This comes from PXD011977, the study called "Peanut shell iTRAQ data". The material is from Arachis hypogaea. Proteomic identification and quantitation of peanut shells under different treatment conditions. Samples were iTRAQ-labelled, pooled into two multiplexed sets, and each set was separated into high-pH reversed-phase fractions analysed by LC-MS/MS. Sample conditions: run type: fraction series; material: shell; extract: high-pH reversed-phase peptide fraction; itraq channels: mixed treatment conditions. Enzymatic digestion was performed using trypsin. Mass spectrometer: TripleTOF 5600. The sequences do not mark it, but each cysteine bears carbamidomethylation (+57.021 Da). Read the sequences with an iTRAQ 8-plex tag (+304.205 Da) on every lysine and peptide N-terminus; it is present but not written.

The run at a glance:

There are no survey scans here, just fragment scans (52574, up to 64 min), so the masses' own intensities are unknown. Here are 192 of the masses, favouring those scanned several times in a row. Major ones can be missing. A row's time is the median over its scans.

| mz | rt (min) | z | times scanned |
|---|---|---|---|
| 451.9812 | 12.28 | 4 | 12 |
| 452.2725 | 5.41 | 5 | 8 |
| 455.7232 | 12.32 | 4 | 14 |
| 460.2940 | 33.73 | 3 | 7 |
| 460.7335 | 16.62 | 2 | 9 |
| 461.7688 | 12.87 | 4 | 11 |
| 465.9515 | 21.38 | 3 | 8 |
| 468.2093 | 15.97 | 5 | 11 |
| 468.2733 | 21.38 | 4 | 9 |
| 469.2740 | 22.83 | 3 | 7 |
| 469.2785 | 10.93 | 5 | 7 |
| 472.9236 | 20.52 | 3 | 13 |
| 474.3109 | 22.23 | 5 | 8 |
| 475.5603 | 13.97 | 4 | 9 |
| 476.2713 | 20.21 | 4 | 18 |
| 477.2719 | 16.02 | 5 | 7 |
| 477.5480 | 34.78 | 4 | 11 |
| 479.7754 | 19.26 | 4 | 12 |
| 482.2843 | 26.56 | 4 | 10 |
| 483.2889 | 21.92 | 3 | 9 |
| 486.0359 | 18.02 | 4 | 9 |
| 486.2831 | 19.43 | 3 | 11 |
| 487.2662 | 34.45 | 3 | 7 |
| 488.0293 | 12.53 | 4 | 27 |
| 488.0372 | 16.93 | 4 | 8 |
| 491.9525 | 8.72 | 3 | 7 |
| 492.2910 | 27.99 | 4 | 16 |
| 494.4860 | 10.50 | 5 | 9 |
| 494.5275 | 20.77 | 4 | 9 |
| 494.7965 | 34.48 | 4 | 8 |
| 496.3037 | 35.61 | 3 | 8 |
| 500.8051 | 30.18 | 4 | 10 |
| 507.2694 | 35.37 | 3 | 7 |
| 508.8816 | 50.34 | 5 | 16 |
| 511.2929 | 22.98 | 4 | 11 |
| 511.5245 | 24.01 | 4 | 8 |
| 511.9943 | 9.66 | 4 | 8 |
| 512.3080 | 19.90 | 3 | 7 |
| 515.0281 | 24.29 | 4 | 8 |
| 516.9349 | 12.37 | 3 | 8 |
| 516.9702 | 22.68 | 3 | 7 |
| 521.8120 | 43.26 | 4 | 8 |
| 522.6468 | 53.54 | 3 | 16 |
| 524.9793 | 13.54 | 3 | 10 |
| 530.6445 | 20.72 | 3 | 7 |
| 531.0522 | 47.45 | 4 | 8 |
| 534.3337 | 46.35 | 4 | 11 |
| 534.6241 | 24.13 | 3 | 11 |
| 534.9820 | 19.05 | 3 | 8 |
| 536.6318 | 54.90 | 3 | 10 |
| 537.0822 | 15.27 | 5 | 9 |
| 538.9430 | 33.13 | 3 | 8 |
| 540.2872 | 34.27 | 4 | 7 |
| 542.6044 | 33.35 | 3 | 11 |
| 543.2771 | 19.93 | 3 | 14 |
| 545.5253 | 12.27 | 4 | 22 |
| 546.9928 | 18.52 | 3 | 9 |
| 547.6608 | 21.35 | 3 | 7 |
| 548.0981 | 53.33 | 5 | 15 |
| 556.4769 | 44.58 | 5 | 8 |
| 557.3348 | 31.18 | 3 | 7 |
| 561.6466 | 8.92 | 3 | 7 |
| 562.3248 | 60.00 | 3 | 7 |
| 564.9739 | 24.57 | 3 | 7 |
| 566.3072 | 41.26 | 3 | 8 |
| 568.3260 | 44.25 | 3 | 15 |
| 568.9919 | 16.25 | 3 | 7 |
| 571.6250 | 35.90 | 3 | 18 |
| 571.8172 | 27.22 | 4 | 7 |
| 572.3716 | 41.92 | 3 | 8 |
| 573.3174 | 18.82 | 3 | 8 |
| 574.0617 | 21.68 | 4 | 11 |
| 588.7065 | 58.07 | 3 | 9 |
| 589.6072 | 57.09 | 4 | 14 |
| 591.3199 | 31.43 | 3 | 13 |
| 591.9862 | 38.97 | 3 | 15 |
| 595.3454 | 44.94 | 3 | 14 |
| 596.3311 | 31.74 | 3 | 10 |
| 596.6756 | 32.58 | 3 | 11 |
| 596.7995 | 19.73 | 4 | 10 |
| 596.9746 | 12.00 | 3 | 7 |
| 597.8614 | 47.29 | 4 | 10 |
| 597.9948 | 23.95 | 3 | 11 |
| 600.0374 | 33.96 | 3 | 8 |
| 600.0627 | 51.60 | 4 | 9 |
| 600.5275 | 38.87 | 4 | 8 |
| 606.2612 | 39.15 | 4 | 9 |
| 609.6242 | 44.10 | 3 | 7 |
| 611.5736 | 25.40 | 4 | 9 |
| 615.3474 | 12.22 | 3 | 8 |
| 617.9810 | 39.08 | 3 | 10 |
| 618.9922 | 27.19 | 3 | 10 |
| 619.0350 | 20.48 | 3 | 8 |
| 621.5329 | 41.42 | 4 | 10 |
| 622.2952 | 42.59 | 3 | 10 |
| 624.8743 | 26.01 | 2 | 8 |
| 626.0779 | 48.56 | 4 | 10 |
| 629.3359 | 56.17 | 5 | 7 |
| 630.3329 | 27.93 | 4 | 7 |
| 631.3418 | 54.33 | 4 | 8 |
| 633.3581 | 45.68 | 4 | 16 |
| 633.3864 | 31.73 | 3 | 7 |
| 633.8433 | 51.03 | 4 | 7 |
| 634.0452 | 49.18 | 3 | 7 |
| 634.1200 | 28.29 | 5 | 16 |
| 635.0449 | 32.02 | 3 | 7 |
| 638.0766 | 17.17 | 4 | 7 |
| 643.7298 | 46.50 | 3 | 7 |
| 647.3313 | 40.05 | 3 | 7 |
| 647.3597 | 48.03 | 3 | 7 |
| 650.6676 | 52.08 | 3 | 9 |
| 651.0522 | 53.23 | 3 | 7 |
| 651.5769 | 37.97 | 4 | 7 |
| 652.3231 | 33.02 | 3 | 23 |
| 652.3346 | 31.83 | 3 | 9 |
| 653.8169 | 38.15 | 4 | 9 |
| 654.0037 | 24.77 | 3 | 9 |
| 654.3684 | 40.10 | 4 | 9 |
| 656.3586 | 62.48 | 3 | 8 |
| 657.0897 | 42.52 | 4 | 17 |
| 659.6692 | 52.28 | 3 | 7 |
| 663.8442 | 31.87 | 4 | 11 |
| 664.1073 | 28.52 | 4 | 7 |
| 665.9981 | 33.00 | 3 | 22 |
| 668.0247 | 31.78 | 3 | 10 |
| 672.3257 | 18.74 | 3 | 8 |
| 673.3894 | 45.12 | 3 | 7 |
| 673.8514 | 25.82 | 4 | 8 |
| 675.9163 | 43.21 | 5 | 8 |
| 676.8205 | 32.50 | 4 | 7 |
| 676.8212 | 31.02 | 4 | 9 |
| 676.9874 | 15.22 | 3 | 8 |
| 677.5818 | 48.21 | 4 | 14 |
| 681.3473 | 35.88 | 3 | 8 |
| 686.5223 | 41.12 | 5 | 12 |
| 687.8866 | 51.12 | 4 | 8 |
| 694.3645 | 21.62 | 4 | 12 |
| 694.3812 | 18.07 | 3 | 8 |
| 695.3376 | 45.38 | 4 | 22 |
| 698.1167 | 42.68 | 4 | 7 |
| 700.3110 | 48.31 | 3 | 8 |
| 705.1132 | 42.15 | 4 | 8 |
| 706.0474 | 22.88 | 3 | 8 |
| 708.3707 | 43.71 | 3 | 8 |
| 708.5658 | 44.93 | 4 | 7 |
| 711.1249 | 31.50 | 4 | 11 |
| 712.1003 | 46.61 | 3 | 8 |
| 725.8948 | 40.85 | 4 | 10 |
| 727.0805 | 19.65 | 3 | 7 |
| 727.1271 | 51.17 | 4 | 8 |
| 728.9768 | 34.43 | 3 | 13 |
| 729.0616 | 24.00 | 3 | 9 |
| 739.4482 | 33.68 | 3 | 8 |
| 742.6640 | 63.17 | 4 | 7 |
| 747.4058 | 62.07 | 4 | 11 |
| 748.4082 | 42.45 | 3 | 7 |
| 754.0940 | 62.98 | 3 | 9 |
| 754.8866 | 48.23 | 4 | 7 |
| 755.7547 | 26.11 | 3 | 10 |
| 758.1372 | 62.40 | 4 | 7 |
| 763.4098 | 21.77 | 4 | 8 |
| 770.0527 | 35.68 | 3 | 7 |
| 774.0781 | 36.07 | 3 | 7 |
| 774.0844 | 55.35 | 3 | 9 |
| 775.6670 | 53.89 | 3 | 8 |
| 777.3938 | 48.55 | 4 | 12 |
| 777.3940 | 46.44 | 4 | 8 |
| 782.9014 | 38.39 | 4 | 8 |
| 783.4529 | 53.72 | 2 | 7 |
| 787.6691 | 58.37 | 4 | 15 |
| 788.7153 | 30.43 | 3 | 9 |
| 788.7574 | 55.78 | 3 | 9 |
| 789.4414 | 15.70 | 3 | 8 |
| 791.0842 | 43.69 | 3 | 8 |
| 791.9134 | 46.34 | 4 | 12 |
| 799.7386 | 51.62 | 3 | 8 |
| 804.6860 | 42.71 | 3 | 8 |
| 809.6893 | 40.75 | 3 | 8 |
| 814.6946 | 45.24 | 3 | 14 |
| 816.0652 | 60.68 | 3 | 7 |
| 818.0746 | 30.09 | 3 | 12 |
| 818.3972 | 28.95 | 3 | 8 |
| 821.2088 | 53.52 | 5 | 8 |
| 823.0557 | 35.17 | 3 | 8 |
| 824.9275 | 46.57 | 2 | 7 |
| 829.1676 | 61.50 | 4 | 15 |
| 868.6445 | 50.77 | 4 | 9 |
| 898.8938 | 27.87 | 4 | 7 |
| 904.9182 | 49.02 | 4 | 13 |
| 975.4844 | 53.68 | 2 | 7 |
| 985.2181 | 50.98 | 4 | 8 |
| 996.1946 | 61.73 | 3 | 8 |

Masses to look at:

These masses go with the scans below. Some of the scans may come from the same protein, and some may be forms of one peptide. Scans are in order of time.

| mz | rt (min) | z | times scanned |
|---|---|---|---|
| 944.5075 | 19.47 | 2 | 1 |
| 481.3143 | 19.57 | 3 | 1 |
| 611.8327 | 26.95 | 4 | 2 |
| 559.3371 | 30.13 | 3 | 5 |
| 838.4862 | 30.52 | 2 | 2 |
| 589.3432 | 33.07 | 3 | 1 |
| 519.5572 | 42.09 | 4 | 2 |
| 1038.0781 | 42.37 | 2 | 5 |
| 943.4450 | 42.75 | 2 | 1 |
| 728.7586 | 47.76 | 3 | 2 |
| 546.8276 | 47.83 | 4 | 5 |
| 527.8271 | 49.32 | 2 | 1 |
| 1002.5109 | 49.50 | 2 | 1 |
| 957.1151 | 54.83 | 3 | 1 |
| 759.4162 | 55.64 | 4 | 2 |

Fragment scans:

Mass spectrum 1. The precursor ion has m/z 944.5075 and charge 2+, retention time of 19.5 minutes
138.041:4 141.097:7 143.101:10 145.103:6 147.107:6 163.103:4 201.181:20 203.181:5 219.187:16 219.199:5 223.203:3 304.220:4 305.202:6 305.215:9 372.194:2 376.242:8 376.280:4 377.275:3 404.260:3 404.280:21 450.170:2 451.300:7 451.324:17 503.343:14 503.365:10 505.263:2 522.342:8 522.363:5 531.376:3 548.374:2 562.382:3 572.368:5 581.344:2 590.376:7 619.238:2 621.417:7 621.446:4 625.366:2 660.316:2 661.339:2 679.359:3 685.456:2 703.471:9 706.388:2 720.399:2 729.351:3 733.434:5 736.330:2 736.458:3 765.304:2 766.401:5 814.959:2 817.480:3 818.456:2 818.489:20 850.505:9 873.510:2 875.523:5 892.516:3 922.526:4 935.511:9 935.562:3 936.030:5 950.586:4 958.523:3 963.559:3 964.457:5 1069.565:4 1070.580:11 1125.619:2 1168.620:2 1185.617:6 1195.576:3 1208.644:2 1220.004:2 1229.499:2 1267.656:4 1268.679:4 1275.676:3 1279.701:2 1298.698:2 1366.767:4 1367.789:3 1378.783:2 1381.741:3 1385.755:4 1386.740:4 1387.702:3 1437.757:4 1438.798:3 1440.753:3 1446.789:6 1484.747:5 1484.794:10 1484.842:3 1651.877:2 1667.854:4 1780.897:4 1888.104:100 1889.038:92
Labelled peaks:
- 451.324: y(1) +K
- 522.363: y(2) +A
- 621.417: y(3) +V
- 736.458: y(4) +D
- 850.505: y(5) +N
- 1070.580: y(7) +GY
- 1185.617: y(8) +D
- 1298.698: y(9) +I
- 1385.755: y(10) +S
- 1484.794: y(11) +V
- 404.280: b(1) +V
- 503.343: b(2) +V
- 590.376: b(3) +S
- 703.471: b(4) +I
- 818.489: b(5) +D
- 875.523: b(6) +G
- 1267.656: b(9) +YND
- 1437.757: b(11) +VA
- 572.368: b(3)-H2O
- 685.456: b(4)-H2O
- 376.280: a(1)
- 562.382: a(3)
- 936.030: precursor-NH3^2
- 305.215: whole tag
Best hit: VVSIDGYNDVAK
Posterior probability: 99%

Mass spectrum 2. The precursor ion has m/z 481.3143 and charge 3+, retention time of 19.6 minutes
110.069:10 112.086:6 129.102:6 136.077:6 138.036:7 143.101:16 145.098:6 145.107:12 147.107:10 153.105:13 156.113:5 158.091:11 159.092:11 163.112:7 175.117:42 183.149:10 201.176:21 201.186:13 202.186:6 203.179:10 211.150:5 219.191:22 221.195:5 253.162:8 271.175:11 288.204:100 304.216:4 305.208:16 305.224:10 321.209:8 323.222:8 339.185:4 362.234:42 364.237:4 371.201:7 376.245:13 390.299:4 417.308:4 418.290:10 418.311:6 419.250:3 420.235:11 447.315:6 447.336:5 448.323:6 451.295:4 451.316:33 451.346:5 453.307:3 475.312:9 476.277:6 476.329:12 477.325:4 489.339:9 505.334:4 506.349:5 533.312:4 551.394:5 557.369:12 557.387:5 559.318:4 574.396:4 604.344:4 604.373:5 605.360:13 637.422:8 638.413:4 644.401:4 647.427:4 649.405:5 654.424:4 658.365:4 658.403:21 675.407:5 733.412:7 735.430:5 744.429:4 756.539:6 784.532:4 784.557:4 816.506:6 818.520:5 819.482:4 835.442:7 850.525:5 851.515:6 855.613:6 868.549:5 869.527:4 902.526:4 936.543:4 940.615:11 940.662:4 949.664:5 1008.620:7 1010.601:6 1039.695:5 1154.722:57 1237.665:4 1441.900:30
Labelled peaks:
- 175.117: y(1) +R
- 288.204: y(2) +I
- 559.318: y(5) +GVD
- 418.290: b(1) +L
- 574.396: b(2) +R
- 784.532: b(4) +PL
- 940.615: b(6) +VG
- 1039.695: b(7) +V
- 1154.722: b(8) +D
- 158.091: y(1)-NH3
- 271.175: y(2)-NH3
- 850.525: y(8)-H2O
- 851.515: y(8)-NH3
- 557.369: b(2)-NH3
- 654.424: b(3)-NH3
- 390.299: a(1)
- 756.539: a(4)
- 475.312: precursor-H2O^3
- 112.086: R-NH3 immonium
Best hit: LRPLVGVDIR
Posterior probability: 99%

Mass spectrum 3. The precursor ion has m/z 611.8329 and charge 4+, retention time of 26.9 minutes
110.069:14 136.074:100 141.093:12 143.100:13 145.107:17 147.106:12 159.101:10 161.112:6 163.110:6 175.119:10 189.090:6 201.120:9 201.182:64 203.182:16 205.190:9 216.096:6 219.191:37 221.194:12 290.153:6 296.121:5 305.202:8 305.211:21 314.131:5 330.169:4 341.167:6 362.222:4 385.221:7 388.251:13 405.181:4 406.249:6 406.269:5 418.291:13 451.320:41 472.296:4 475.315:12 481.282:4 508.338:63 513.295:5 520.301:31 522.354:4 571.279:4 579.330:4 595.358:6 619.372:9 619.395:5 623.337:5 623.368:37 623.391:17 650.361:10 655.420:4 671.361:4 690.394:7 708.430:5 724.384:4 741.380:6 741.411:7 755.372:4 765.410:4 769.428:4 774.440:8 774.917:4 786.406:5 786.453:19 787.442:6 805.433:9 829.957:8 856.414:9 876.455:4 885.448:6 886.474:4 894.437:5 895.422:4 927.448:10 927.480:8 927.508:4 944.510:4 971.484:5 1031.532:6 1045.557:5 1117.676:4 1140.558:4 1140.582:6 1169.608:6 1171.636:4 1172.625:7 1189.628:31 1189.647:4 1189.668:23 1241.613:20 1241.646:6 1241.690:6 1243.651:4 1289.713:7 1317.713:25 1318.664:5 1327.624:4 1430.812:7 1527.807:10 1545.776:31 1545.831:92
Labelled peaks:
- 451.320: y(1) +K
- 508.338: y(2) +G
- 623.368: y(3) +D
- 520.301: b(2) +TN
- 619.372: b(3) +V
- 805.433: b(5) +AD
- 1189.647: b(8) +RLD
- 1317.713: b(9) +Q
- 1430.812: b(10) +L
- 1545.831: b(11) +D
- 829.957: b(12)^2 +I
- 944.510: b(6)-NH3
- 1171.636: b(8)-H2O
- 1172.625: b(8)-NH3
- 650.361: b(9)-H2O^2
- 1527.807: b(11)-H2O
- 1289.713: a(9)
- 385.221: internal DRL
- 136.074: Y immonium
- 305.211: whole tag
Best hit: TNVADRLDQLDIYDGK
Posterior probability: 99%

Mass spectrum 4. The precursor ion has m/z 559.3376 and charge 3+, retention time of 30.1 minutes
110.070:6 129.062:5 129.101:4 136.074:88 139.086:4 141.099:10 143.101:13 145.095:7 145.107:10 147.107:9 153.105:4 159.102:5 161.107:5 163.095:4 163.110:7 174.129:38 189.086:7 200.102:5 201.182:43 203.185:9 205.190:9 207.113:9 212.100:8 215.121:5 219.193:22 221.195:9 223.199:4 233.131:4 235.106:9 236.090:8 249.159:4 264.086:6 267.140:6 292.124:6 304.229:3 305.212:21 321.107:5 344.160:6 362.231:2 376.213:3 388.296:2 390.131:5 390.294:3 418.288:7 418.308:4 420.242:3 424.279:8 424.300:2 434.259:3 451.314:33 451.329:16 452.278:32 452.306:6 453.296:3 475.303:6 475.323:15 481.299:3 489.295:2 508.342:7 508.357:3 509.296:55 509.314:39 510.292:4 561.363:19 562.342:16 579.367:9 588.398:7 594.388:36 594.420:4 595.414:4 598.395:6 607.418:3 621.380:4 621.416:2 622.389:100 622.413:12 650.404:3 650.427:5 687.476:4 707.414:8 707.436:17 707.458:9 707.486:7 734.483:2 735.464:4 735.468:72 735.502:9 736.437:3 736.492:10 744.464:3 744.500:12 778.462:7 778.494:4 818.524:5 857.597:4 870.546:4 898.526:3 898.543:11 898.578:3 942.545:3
Labelled peaks:
- 451.314: y(1) +K
- 579.367: y(2) +Q
- 650.404: y(3) +A
- 707.436: y(4) +G
- 778.462: y(5) +A
- 452.278: b(1) +F
- 509.296: b(2) +G
- 622.389: b(3) +L
- 735.468: b(4) +I
- 898.526: b(5) +Y
- 561.363: y(2)-H2O
- 562.342: y(2)-NH3
- 424.279: a(1)
- 481.299: a(2)
- 594.388: a(3)
- 200.102: internal AQ
- 207.113: internal YA-CO
- 235.106: internal YA
- 136.074: Y immonium
- 305.212: whole tag
Best hit: FGLIYAGAQK
Posterior probability: 99%

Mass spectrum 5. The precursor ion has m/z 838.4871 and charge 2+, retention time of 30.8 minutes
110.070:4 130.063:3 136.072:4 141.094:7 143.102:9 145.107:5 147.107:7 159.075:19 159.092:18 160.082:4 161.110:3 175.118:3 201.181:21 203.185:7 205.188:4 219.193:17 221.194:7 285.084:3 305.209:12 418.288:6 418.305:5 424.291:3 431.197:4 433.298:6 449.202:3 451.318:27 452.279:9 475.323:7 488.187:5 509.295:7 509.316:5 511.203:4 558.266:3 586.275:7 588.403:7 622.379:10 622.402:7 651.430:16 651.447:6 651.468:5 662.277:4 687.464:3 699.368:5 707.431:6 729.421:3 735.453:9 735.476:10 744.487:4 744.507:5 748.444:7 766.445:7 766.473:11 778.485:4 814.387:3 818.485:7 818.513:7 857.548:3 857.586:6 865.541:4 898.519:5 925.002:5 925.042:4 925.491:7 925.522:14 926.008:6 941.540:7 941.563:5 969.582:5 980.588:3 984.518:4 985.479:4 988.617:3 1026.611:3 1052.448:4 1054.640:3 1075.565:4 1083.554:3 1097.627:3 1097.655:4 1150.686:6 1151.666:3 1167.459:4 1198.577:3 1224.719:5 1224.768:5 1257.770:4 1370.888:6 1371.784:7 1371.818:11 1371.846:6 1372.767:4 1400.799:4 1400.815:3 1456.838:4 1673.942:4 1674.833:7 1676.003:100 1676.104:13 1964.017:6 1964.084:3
Same neutral mass as scan 4, at another charge. The peaks in common include scan 4's b(1), b(2), b(3), b(4), b(5), y(1) and y(4).
Labelled peaks:
- 451.318: y(1) +K
- 707.431: y(4) +GAQ
- 778.485: y(5) +A
- 941.540: y(6) +Y
- 1054.640: y(7) +I
- 1224.719: y(9) +GL
- 452.279: b(1) +F
- 509.295: b(2) +G
- 622.379: b(3) +L
- 735.476: b(4) +I
- 898.519: b(5) +Y
- 969.582: b(6) +A
- 1026.611: b(7) +G
- 1097.627: b(8) +A
- 1150.686: y(8)-NH3
- 424.291: a(1)
- 1676.003: precursor
Best hit: FGLIYAGAQK
Posterior probability: 99%
Probable second peptide in the scan: IGIVGLPNVGK [z=2] - b(3) 588.403, b(4) 687.464, b(5) 744.487, b(10) 1224.768

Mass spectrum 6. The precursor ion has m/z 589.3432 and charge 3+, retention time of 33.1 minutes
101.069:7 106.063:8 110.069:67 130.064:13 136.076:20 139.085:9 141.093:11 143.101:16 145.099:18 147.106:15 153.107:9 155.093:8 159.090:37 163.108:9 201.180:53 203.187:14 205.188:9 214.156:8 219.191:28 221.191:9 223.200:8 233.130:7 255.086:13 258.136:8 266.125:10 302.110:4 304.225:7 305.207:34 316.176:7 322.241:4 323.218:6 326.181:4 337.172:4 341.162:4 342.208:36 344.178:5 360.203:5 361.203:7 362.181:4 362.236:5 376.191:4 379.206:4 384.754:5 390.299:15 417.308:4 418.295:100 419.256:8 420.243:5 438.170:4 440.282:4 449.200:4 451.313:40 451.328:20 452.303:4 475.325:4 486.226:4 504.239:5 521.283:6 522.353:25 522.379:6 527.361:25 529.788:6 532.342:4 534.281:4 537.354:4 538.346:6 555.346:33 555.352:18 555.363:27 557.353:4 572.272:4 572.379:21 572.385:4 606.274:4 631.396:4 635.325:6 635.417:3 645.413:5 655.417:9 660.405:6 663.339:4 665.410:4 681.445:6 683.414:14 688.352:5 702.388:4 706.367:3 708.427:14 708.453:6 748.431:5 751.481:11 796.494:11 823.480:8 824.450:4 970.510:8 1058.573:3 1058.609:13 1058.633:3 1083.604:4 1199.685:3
Labelled peaks:
- 451.313: y(1) +K
- 522.353: y(2) +A
- 708.427: y(3) +W
- 970.510: y(5) +FD
- 1083.604: y(6) +L
- 418.295: b(1) +I
- 555.352: b(2) +H
- 683.414: b(3) +Q
- 342.208: b(3)^2
- 796.494: b(4) +L
- 1058.573: b(6) +FD
- 665.410: b(3)-H2O
- 521.283: b(6)-NH3^2
- 390.299: a(1)
- 527.361: a(2)
- 655.417: a(3)
- 379.206: internal HQL
- 504.239: internal QLFD
- 101.069: Q immonium
- 110.069: H immonium
- 159.090: W immonium
Best hit: IHQLFDWAK
Posterior probability: 99%

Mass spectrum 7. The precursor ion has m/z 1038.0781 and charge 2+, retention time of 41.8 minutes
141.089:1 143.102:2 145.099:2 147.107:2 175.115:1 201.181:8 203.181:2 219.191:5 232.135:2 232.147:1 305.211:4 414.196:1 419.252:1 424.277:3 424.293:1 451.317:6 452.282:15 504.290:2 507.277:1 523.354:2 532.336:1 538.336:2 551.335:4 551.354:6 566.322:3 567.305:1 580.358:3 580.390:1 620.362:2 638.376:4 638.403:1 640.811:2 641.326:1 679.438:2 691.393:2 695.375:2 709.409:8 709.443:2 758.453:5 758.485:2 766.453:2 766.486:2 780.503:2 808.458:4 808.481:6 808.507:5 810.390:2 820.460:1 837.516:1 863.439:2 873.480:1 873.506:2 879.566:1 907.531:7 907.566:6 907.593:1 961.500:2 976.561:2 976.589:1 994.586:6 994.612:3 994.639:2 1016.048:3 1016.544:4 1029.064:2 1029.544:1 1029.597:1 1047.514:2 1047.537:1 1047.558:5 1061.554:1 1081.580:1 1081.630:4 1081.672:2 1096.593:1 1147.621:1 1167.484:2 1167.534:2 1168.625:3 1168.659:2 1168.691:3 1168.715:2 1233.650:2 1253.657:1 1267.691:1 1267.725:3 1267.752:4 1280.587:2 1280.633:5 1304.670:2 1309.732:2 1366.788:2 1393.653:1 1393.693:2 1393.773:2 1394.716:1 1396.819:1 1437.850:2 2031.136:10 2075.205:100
Labelled peaks:
- 451.317: y(1) +K
- 580.358: y(2) +E
- 679.438: y(3) +V
- 766.453: y(4) +S
- 1081.630: y(7) +PFA
- 1168.659: y(8) +S
- 1267.725: y(9) +V
- 1366.788: y(10) +V
- 1437.850: y(11) +A
- 452.282: b(1) +F
- 551.354: b(2) +V
- 638.376: b(3) +S
- 709.409: b(4) +A
- 808.481: b(5) +V
- 907.566: b(6) +V
- 994.586: b(7) +S
- 1309.732: b(10) +PFA
- 820.460: y(5)-NH3
- 620.362: b(3)-H2O
- 976.589: b(7)-H2O
- 424.293: a(1)
- 523.354: a(2)
- 879.566: a(6)
- 1029.597: precursor-NH3^2
- 2075.205: precursor
- 305.211: whole tag
Best hit: FVSAVVSPFASVEK
Posterior probability: 99%

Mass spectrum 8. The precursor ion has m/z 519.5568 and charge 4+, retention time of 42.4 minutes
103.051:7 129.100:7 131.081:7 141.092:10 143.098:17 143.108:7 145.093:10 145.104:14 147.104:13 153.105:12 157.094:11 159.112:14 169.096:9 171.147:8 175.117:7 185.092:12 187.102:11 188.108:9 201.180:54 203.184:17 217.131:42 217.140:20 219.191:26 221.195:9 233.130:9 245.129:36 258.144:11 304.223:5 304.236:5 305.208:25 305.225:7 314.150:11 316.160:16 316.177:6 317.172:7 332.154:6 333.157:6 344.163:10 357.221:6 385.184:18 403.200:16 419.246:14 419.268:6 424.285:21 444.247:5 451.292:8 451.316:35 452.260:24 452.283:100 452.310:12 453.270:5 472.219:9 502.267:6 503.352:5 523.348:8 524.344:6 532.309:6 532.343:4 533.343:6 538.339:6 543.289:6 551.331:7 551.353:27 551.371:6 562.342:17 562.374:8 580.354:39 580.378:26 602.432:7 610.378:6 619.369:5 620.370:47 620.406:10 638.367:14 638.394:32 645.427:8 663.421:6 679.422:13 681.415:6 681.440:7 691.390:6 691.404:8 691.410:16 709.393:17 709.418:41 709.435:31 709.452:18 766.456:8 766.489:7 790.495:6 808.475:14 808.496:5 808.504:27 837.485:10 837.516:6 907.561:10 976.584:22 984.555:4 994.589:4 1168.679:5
Same neutral mass as scan 7, in a different charge state. Shared peaks include scan 7's b(4), b(5), b(6), b(7), y(1), y(2), y(3) and y(4).
Labelled peaks:
- 451.316: y(1) +K
- 580.354: y(2) +E
- 679.422: y(3) +V
- 766.456: y(4) +S
- 837.485: y(5) +A
- 419.246: y(5)^2
- 984.555: y(6) +F
- 452.283: b(1) +F
- 551.353: b(2) +V
- 638.367: b(3) +S
- 709.418: b(4) +A
- 808.496: b(5) +V
- 907.561: b(6) +V
- 994.589: b(7) +S
- 562.342: y(2)-H2O
- 532.309: y(7)-H2O^2
- 533.343: b(2)-H2O
- 620.370: b(3)-H2O
- 691.410: b(4)-H2O
- 976.584: b(7)-H2O
- 424.285: a(1)
- 523.348: a(2)
- 610.378: a(3)
- 258.144: internal VSA
- 502.267: internal PFASV
- 305.208: whole tag
Best hit: FVSAVVSPFASVEK
Posterior probability: 99%

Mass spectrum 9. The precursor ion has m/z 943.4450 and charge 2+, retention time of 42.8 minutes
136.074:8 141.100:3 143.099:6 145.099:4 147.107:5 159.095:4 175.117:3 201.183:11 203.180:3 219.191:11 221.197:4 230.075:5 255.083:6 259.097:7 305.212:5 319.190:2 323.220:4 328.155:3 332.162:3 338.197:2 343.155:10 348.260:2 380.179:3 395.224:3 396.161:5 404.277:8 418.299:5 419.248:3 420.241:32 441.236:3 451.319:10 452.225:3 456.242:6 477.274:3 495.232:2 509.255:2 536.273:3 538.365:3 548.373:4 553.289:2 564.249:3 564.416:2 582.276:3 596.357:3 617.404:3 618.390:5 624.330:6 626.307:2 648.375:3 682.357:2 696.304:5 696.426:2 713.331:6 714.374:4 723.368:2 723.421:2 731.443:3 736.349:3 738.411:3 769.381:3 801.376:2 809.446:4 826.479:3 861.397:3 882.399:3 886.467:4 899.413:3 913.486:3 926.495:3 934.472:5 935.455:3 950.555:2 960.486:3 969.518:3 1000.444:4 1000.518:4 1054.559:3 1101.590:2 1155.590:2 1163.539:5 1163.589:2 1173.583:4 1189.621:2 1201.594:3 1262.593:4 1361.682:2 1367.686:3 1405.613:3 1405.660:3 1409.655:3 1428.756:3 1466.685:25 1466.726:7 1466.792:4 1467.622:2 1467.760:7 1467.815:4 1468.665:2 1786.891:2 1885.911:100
Labelled peaks:
- 175.117: y(1) +R
- 452.225: y(4) +GYG
- 509.255: y(5) +G
- 713.331: y(7) +GF
- 899.413: y(8) +W
- 1000.444: y(9) +T
- 1163.539: y(10) +Y
- 582.276: y(10)^2
- 1262.593: y(11) +V
- 1409.655: y(12) +F
- 1466.685: y(13) +G
- 420.241: b(1) +N[Deamidated]
- 624.330: b(3) +GF
- 886.467: b(5) +VY
- 1173.583: b(7) +TW
- 696.304: y(7)-NH3
- 882.399: y(8)-NH3
- 1155.590: b(7)-H2O
- 934.472: precursor-H2O^2
- 1885.911: precursor
- 136.074: Y immonium
- 305.212: whole tag
Best hit: N[Deamidated]GFVYTWGFGGYGR
Posterior probability: 99%

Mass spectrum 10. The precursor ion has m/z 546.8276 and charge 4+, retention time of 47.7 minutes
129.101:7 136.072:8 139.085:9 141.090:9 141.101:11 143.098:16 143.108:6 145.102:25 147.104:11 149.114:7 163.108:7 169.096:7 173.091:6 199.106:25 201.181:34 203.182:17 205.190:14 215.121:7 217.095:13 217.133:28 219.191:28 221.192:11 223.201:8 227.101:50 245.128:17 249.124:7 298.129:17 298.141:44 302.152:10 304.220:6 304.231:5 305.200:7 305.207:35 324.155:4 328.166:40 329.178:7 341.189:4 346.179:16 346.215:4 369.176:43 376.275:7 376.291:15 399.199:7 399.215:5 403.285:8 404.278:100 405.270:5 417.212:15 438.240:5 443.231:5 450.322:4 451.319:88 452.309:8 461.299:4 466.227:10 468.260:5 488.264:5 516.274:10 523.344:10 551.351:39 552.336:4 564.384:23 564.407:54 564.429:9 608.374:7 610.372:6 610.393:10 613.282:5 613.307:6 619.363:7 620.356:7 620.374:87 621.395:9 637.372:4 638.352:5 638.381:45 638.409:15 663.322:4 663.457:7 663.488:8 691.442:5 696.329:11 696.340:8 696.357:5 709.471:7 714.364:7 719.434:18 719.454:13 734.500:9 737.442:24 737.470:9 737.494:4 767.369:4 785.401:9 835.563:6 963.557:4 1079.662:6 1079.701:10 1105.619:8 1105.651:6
Labelled peaks:
- 451.319: y(1) +K
- 564.407: y(2) +L
- 734.500: y(4) +AV
- 835.563: y(5) +T
- 1079.662: y(7) +PF
- 404.278: b(1) +V
- 551.351: b(2) +F
- 638.381: b(3) +S
- 737.442: b(4) +V
- 963.557: b(6) +PE
- 1105.619: b(8) +AA
- 620.374: b(3)-H2O
- 719.434: b(4)-H2O
- 376.291: a(1)
- 610.393: a(3)
- 298.141: internal PEA
- 328.166: internal PFT-H2O
- 346.179: internal PFT
- 369.176: internal PEAA
- 417.212: internal APFT
- 466.227: internal PEAAP
Best hit: VFSVPEAAPFTAVLK
Posterior probability: 99%

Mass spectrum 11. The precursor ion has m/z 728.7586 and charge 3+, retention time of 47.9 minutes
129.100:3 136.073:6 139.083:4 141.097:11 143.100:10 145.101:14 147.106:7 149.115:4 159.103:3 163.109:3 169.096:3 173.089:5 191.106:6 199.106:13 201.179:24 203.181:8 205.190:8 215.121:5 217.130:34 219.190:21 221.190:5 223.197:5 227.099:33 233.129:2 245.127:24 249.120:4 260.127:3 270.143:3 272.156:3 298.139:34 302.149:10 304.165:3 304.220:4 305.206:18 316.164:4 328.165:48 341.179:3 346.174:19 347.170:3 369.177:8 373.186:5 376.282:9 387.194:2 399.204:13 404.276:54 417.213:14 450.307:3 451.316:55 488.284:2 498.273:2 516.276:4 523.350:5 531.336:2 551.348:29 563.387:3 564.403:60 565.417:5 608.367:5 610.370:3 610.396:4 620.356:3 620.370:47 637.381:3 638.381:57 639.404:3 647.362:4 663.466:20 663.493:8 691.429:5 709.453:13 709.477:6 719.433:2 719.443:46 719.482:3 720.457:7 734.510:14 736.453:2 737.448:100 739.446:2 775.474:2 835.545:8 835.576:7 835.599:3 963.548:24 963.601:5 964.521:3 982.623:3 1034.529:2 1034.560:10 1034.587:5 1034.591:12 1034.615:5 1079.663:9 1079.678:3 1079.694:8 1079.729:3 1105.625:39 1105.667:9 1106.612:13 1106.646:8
The same neutral mass as scan 10, in a different charge state and at about the same time. Shared peaks include scan 10's b(4), b(6), b(8), y(1), y(2), y(4), y(5) and y(7).
Labelled peaks:
- 451.316: y(1) +K
- 564.403: y(2) +L
- 663.466: y(3) +V
- 734.510: y(4) +A
- 835.545: y(5) +T
- 982.623: y(6) +F
- 1079.678: y(7) +P
- 404.276: b(1) +V
- 551.348: b(2) +F
- 638.381: b(3) +S
- 737.448: b(4) +V
- 963.548: b(6) +PE
- 1034.587: b(7) +A
- 1105.625: b(8) +A
- 531.336: y(7)-H2O^2
- 620.370: b(3)-H2O
- 719.443: b(4)-H2O
- 376.282: a(1)
- 523.350: a(2)
- 610.396: a(3)
- 709.453: a(4)
- 169.096: internal AP
- 245.127: internal PF
- 298.139: internal PEA
- 316.164: internal APF
- 328.165: internal PFT-H2O
- 346.174: internal PFT
- 369.177: internal PEAA
- 417.213: internal APFT
Best hit: VFSVPEAAPFTAVLK
Posterior probability: 99%

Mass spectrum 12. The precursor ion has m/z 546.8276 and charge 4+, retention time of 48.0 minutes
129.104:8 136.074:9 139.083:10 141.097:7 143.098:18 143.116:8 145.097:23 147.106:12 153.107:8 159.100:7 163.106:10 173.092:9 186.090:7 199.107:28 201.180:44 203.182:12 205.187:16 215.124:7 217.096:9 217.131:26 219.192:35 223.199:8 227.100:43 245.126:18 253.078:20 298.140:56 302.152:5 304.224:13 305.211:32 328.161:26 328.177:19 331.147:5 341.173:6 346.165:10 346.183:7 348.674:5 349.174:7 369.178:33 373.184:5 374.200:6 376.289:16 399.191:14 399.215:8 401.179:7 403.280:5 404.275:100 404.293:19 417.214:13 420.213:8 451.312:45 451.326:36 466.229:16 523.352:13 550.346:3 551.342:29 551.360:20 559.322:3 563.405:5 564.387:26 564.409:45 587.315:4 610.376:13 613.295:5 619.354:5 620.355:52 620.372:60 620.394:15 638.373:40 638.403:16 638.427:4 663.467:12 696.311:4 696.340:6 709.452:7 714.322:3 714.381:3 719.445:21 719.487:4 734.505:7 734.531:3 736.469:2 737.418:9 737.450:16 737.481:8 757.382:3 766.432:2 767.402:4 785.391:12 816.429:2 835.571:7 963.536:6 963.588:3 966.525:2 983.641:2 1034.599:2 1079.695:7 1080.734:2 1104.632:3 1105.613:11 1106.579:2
Same precursor as scan 10 and at about the same time. Shared peaks include that scan's b(3), b(4), b(6), b(8), y(1), y(2), y(4) and y(5).
Labelled peaks:
- 451.312: y(1) +K
- 564.409: y(2) +L
- 663.467: y(3) +V
- 734.505: y(4) +A
- 835.571: y(5) +T
- 1079.695: y(7) +PF
- 404.275: b(1) +V
- 551.342: b(2) +F
- 638.373: b(3) +S
- 737.450: b(4) +V
- 963.536: b(6) +PE
- 1034.599: b(7) +A
- 1105.613: b(8) +A
- 620.372: b(3)-H2O
- 719.445: b(4)-H2O
- 376.289: a(1)
- 523.352: a(2)
- 610.376: a(3)
- 709.452: a(4)
- 298.140: internal PEA
- 417.214: internal APFT
- 466.229: internal PEAAP
- 613.295: internal PEAAPF
- 305.211: whole tag
Best hit: VFSVPEAAPFTAVLK
Posterior probability: 99%

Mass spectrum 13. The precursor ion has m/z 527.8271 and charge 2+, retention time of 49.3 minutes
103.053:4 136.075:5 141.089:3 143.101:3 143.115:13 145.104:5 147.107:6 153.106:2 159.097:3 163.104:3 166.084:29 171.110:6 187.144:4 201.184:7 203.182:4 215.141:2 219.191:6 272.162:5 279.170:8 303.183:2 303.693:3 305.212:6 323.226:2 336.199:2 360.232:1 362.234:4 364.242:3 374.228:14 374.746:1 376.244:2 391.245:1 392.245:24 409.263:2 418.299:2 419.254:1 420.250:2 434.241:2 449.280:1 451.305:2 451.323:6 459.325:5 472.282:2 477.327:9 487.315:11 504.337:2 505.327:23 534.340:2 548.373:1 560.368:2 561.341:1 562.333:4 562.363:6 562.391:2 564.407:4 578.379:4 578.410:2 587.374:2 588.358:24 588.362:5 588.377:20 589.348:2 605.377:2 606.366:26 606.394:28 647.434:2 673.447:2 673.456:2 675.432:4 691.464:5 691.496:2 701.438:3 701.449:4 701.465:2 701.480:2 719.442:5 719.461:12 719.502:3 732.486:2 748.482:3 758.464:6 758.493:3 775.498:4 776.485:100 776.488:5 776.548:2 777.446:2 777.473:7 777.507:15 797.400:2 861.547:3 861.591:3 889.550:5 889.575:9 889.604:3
Labelled peaks:
- 166.084: y(1) +F
- 279.170: y(2) +L
- 449.280: y(4) +LG
- 392.245: b(1) +S
- 505.327: b(2) +L
- 606.366: b(3) +T
- 719.461: b(4) +L
- 776.485: b(5) +G
- 889.575: b(6) +L
- 487.315: b(2)-H2O
- 588.362: b(3)-H2O
- 701.449: b(4)-H2O
- 758.464: b(5)-H2O
- 477.327: a(2)
- 578.379: a(3)
- 691.464: a(4)
- 748.482: a(5)
- 187.144: internal LT-CO
- 215.141: internal LT
- 272.162: internal TLG
- 305.212: whole tag
Best hit: SLTLGLF
Posterior probability: 50%
Lower-ranked matches: SITIGIF - 50%

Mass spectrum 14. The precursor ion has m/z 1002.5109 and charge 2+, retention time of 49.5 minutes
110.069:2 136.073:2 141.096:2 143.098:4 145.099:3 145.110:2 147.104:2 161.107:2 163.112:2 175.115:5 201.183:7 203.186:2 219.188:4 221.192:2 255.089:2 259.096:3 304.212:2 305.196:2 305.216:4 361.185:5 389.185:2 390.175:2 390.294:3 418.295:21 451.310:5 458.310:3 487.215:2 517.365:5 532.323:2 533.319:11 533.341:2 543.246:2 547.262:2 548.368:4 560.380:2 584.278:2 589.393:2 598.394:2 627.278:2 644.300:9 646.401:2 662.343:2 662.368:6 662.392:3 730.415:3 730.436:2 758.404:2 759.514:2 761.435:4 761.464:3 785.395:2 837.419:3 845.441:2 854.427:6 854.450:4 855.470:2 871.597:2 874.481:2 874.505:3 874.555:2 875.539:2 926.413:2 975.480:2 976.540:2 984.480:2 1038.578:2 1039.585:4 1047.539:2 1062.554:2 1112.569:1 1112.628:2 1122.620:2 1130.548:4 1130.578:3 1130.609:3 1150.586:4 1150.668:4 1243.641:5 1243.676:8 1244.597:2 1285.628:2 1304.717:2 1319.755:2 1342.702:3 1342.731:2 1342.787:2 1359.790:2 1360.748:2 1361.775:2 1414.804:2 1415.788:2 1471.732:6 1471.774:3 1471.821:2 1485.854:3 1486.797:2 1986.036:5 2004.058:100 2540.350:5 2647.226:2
Labelled peaks:
- 175.115: y(1) +R
- 361.185: y(3) +GE
- 644.300: y(6) +PGE
- 854.427: y(8) +PL
- 1130.548: y(10) +EF
- 1243.641: y(11) +L
- 1342.702: y(12) +V
- 1471.732: y(13) +E
- 418.295: b(1) +I
- 533.319: b(2) +D
- 662.368: b(3) +E
- 761.435: b(4) +V
- 874.505: b(5) +L
- 1360.748: b(9)
- 627.278: y(6)-NH3
- 837.419: y(8)-NH3
- 984.480: y(9)-NH3
- 1342.731: b(9)-H2O
- 390.294: a(1)
- 2004.058: precursor
Best hit: IDEVLEFPLPGEGER
Posterior probability: 99%

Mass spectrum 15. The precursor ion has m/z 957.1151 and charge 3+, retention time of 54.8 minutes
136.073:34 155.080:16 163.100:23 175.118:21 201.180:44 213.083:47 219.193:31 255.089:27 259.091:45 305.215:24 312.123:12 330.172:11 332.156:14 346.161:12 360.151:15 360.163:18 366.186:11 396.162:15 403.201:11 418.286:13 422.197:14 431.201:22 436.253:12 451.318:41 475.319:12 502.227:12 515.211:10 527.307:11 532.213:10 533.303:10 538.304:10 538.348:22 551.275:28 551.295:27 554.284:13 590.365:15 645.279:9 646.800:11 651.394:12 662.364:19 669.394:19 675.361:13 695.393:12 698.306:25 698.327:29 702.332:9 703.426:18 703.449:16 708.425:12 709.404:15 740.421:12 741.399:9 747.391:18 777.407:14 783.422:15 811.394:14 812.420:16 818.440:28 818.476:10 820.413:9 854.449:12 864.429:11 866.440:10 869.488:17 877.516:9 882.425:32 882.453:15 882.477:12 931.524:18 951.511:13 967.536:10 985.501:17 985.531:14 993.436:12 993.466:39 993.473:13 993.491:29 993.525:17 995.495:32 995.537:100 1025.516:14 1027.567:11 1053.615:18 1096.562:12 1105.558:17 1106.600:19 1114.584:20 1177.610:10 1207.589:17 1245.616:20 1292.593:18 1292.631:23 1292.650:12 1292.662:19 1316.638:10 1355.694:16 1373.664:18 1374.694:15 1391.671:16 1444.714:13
Labelled peaks:
- 175.118: y(1) +R
- 538.304: y(4) +VTY
- 651.394: y(5) +L
- 985.501: y(8) +NYG
- 1245.616: y(10) +ME
- 1316.638: y(11) +A
- 1373.664: y(12) +G
- 1444.714: y(13) +A
- 436.253: b(1) +M
- 551.275: b(2) +D
- 698.306: b(3) +M[Oxidation]
- 811.394: b(4) +I
- 882.425: b(5) +A
- 995.537: b(6) +I
- 1207.589: b(8) +PD
- 422.197: y(3)-NH3
- 854.449: y(7)-NH3
- 1096.562: y(9)-H2O
- 818.440: b(5)-CH4SO
- 864.429: b(5)-H2O
- 931.524: b(6)-CH4SO
- 502.227: internal PDFAA
- 136.073: Y immonium
- 305.215: whole tag
Best hit: MDM[Oxidation]IAIPDFAAGAMENYGLVTYR
Posterior probability: 98%

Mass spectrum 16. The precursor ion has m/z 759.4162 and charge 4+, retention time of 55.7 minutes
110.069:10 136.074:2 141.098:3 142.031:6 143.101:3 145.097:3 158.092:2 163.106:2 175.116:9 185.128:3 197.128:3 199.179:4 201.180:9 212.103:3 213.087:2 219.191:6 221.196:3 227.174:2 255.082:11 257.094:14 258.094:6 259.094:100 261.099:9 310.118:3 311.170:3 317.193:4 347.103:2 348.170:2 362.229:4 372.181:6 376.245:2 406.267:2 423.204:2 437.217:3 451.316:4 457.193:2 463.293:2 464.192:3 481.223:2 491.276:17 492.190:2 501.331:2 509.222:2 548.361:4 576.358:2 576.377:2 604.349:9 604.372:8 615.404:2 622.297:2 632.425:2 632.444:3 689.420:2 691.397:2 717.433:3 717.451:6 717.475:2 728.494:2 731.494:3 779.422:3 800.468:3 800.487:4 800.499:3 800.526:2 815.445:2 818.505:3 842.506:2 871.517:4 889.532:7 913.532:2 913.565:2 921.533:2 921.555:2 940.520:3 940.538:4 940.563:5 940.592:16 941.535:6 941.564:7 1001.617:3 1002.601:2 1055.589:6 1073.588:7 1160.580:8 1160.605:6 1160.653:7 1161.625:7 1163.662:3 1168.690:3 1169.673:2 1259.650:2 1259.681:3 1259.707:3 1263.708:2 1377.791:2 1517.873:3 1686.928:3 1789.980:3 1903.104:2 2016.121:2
Labelled peaks:
- 175.116: y(1) +R
- 921.533: y(5)
- 1163.662: y(7) +LE
- 1377.791: y(9) +LT
- 815.445: y(11)^2 +HD
- 1686.928: y(12) +G
- 1073.588: y(16)^2
- 362.229: b(1) +G
- 491.276: b(2) +E
- 604.372: b(3) +I
- 717.451: b(4) +L
- 818.505: b(5) +T
- 889.532: b(6) +A
- 1002.601: b(7) +L
- 158.092: y(1)-NH3
- 1263.708: y(20)-H2O^2
- 800.487: b(5)-H2O
- 871.517: b(6)-H2O
- 576.358: a(3)
- 110.069: H immonium
Best hit: GEILTALAQFGHDLTLEEANKR
Posterior probability: 99%

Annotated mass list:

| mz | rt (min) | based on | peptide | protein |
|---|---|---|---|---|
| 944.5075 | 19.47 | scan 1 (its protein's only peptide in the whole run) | VVSIDGYNDVAK | Cysteine proteinase (A0A444WYX4) (rests on one peptide) |
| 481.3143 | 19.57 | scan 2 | LRPLVGVDIR | RCC1-like domain-containing protein (A0A445BRB1) |
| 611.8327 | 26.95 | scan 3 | TNVADRLDQLDIYDGK | RCC1-like domain-containing protein (A0A445BRB1) |
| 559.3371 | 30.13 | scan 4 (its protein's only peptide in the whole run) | FGLIYAGAQK | Phosphoserine aminotransferase (A0A444WUY4) (rests on one peptide) |
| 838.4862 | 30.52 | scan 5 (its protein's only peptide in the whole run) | FGLIYAGAQK | Phosphoserine aminotransferase (A0A444WUY4) (rests on one peptide) |
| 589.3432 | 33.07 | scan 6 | IHQLFDWAK | AAA+ ATPase domain-containing protein (A0A445A7B0) |
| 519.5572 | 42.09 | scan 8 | FVSAVVSPFASVEK | Aminopeptidase (A0A445C8Y0) |
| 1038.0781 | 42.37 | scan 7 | FVSAVVSPFASVEK | Aminopeptidase (A0A445C8Y0) |
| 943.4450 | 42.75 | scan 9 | N[Deamidated]GFVYTWGFGGYGR | RCC1-like domain-containing protein (A0A445BRB1) |
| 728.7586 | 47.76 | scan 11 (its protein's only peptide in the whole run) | VFSVPEAAPFTAVLK | Ubiquitin-fold modifier 1 (A0A445CA21) (rests on one peptide) |
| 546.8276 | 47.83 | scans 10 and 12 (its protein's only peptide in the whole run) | VFSVPEAAPFTAVLK | Ubiquitin-fold modifier 1 (A0A445CA21) (rests on one peptide) |
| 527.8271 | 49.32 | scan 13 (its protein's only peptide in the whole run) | SLTLGLF (I or L uncertain) | Cytochrome b6 (A0A445EDG2) (rests on one peptide) |
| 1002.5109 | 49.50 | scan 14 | IDEVLEFPLPGEGER | AAA+ ATPase domain-containing protein (A0A445A7B0) |
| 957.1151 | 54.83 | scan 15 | MDM[Oxidation]IAIPDFAAGAMENYGLVTYR | Aminopeptidase (A0A445C8Y0) |
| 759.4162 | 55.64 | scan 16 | GEILTALAQFGHDLTLEEANKR | Aminopeptidase (A0A445C8Y0) |

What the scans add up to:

- Scans 2, 3 and 9: 3 peptides of RCC1-like domain-containing protein (Ahy_A08g037615, A0A445BRB1). These scans cover residues 51-60, 286-299 and 442-457 of its 573 residues.
- Scans 6 and 14: 2 peptides of AAA+ ATPase domain-containing protein (Ahy_B03g067605, A0A445A7B0). These scans cover residues 436-444 and 511-525 of its 633 residues.
- Scans 7, 8, 15 and 16: 3 peptides of Aminopeptidase (Ahy_A07g033251, A0A445C8Y0). These scans cover residues 285-307, 688-709 and 833-846 of its 902 residues.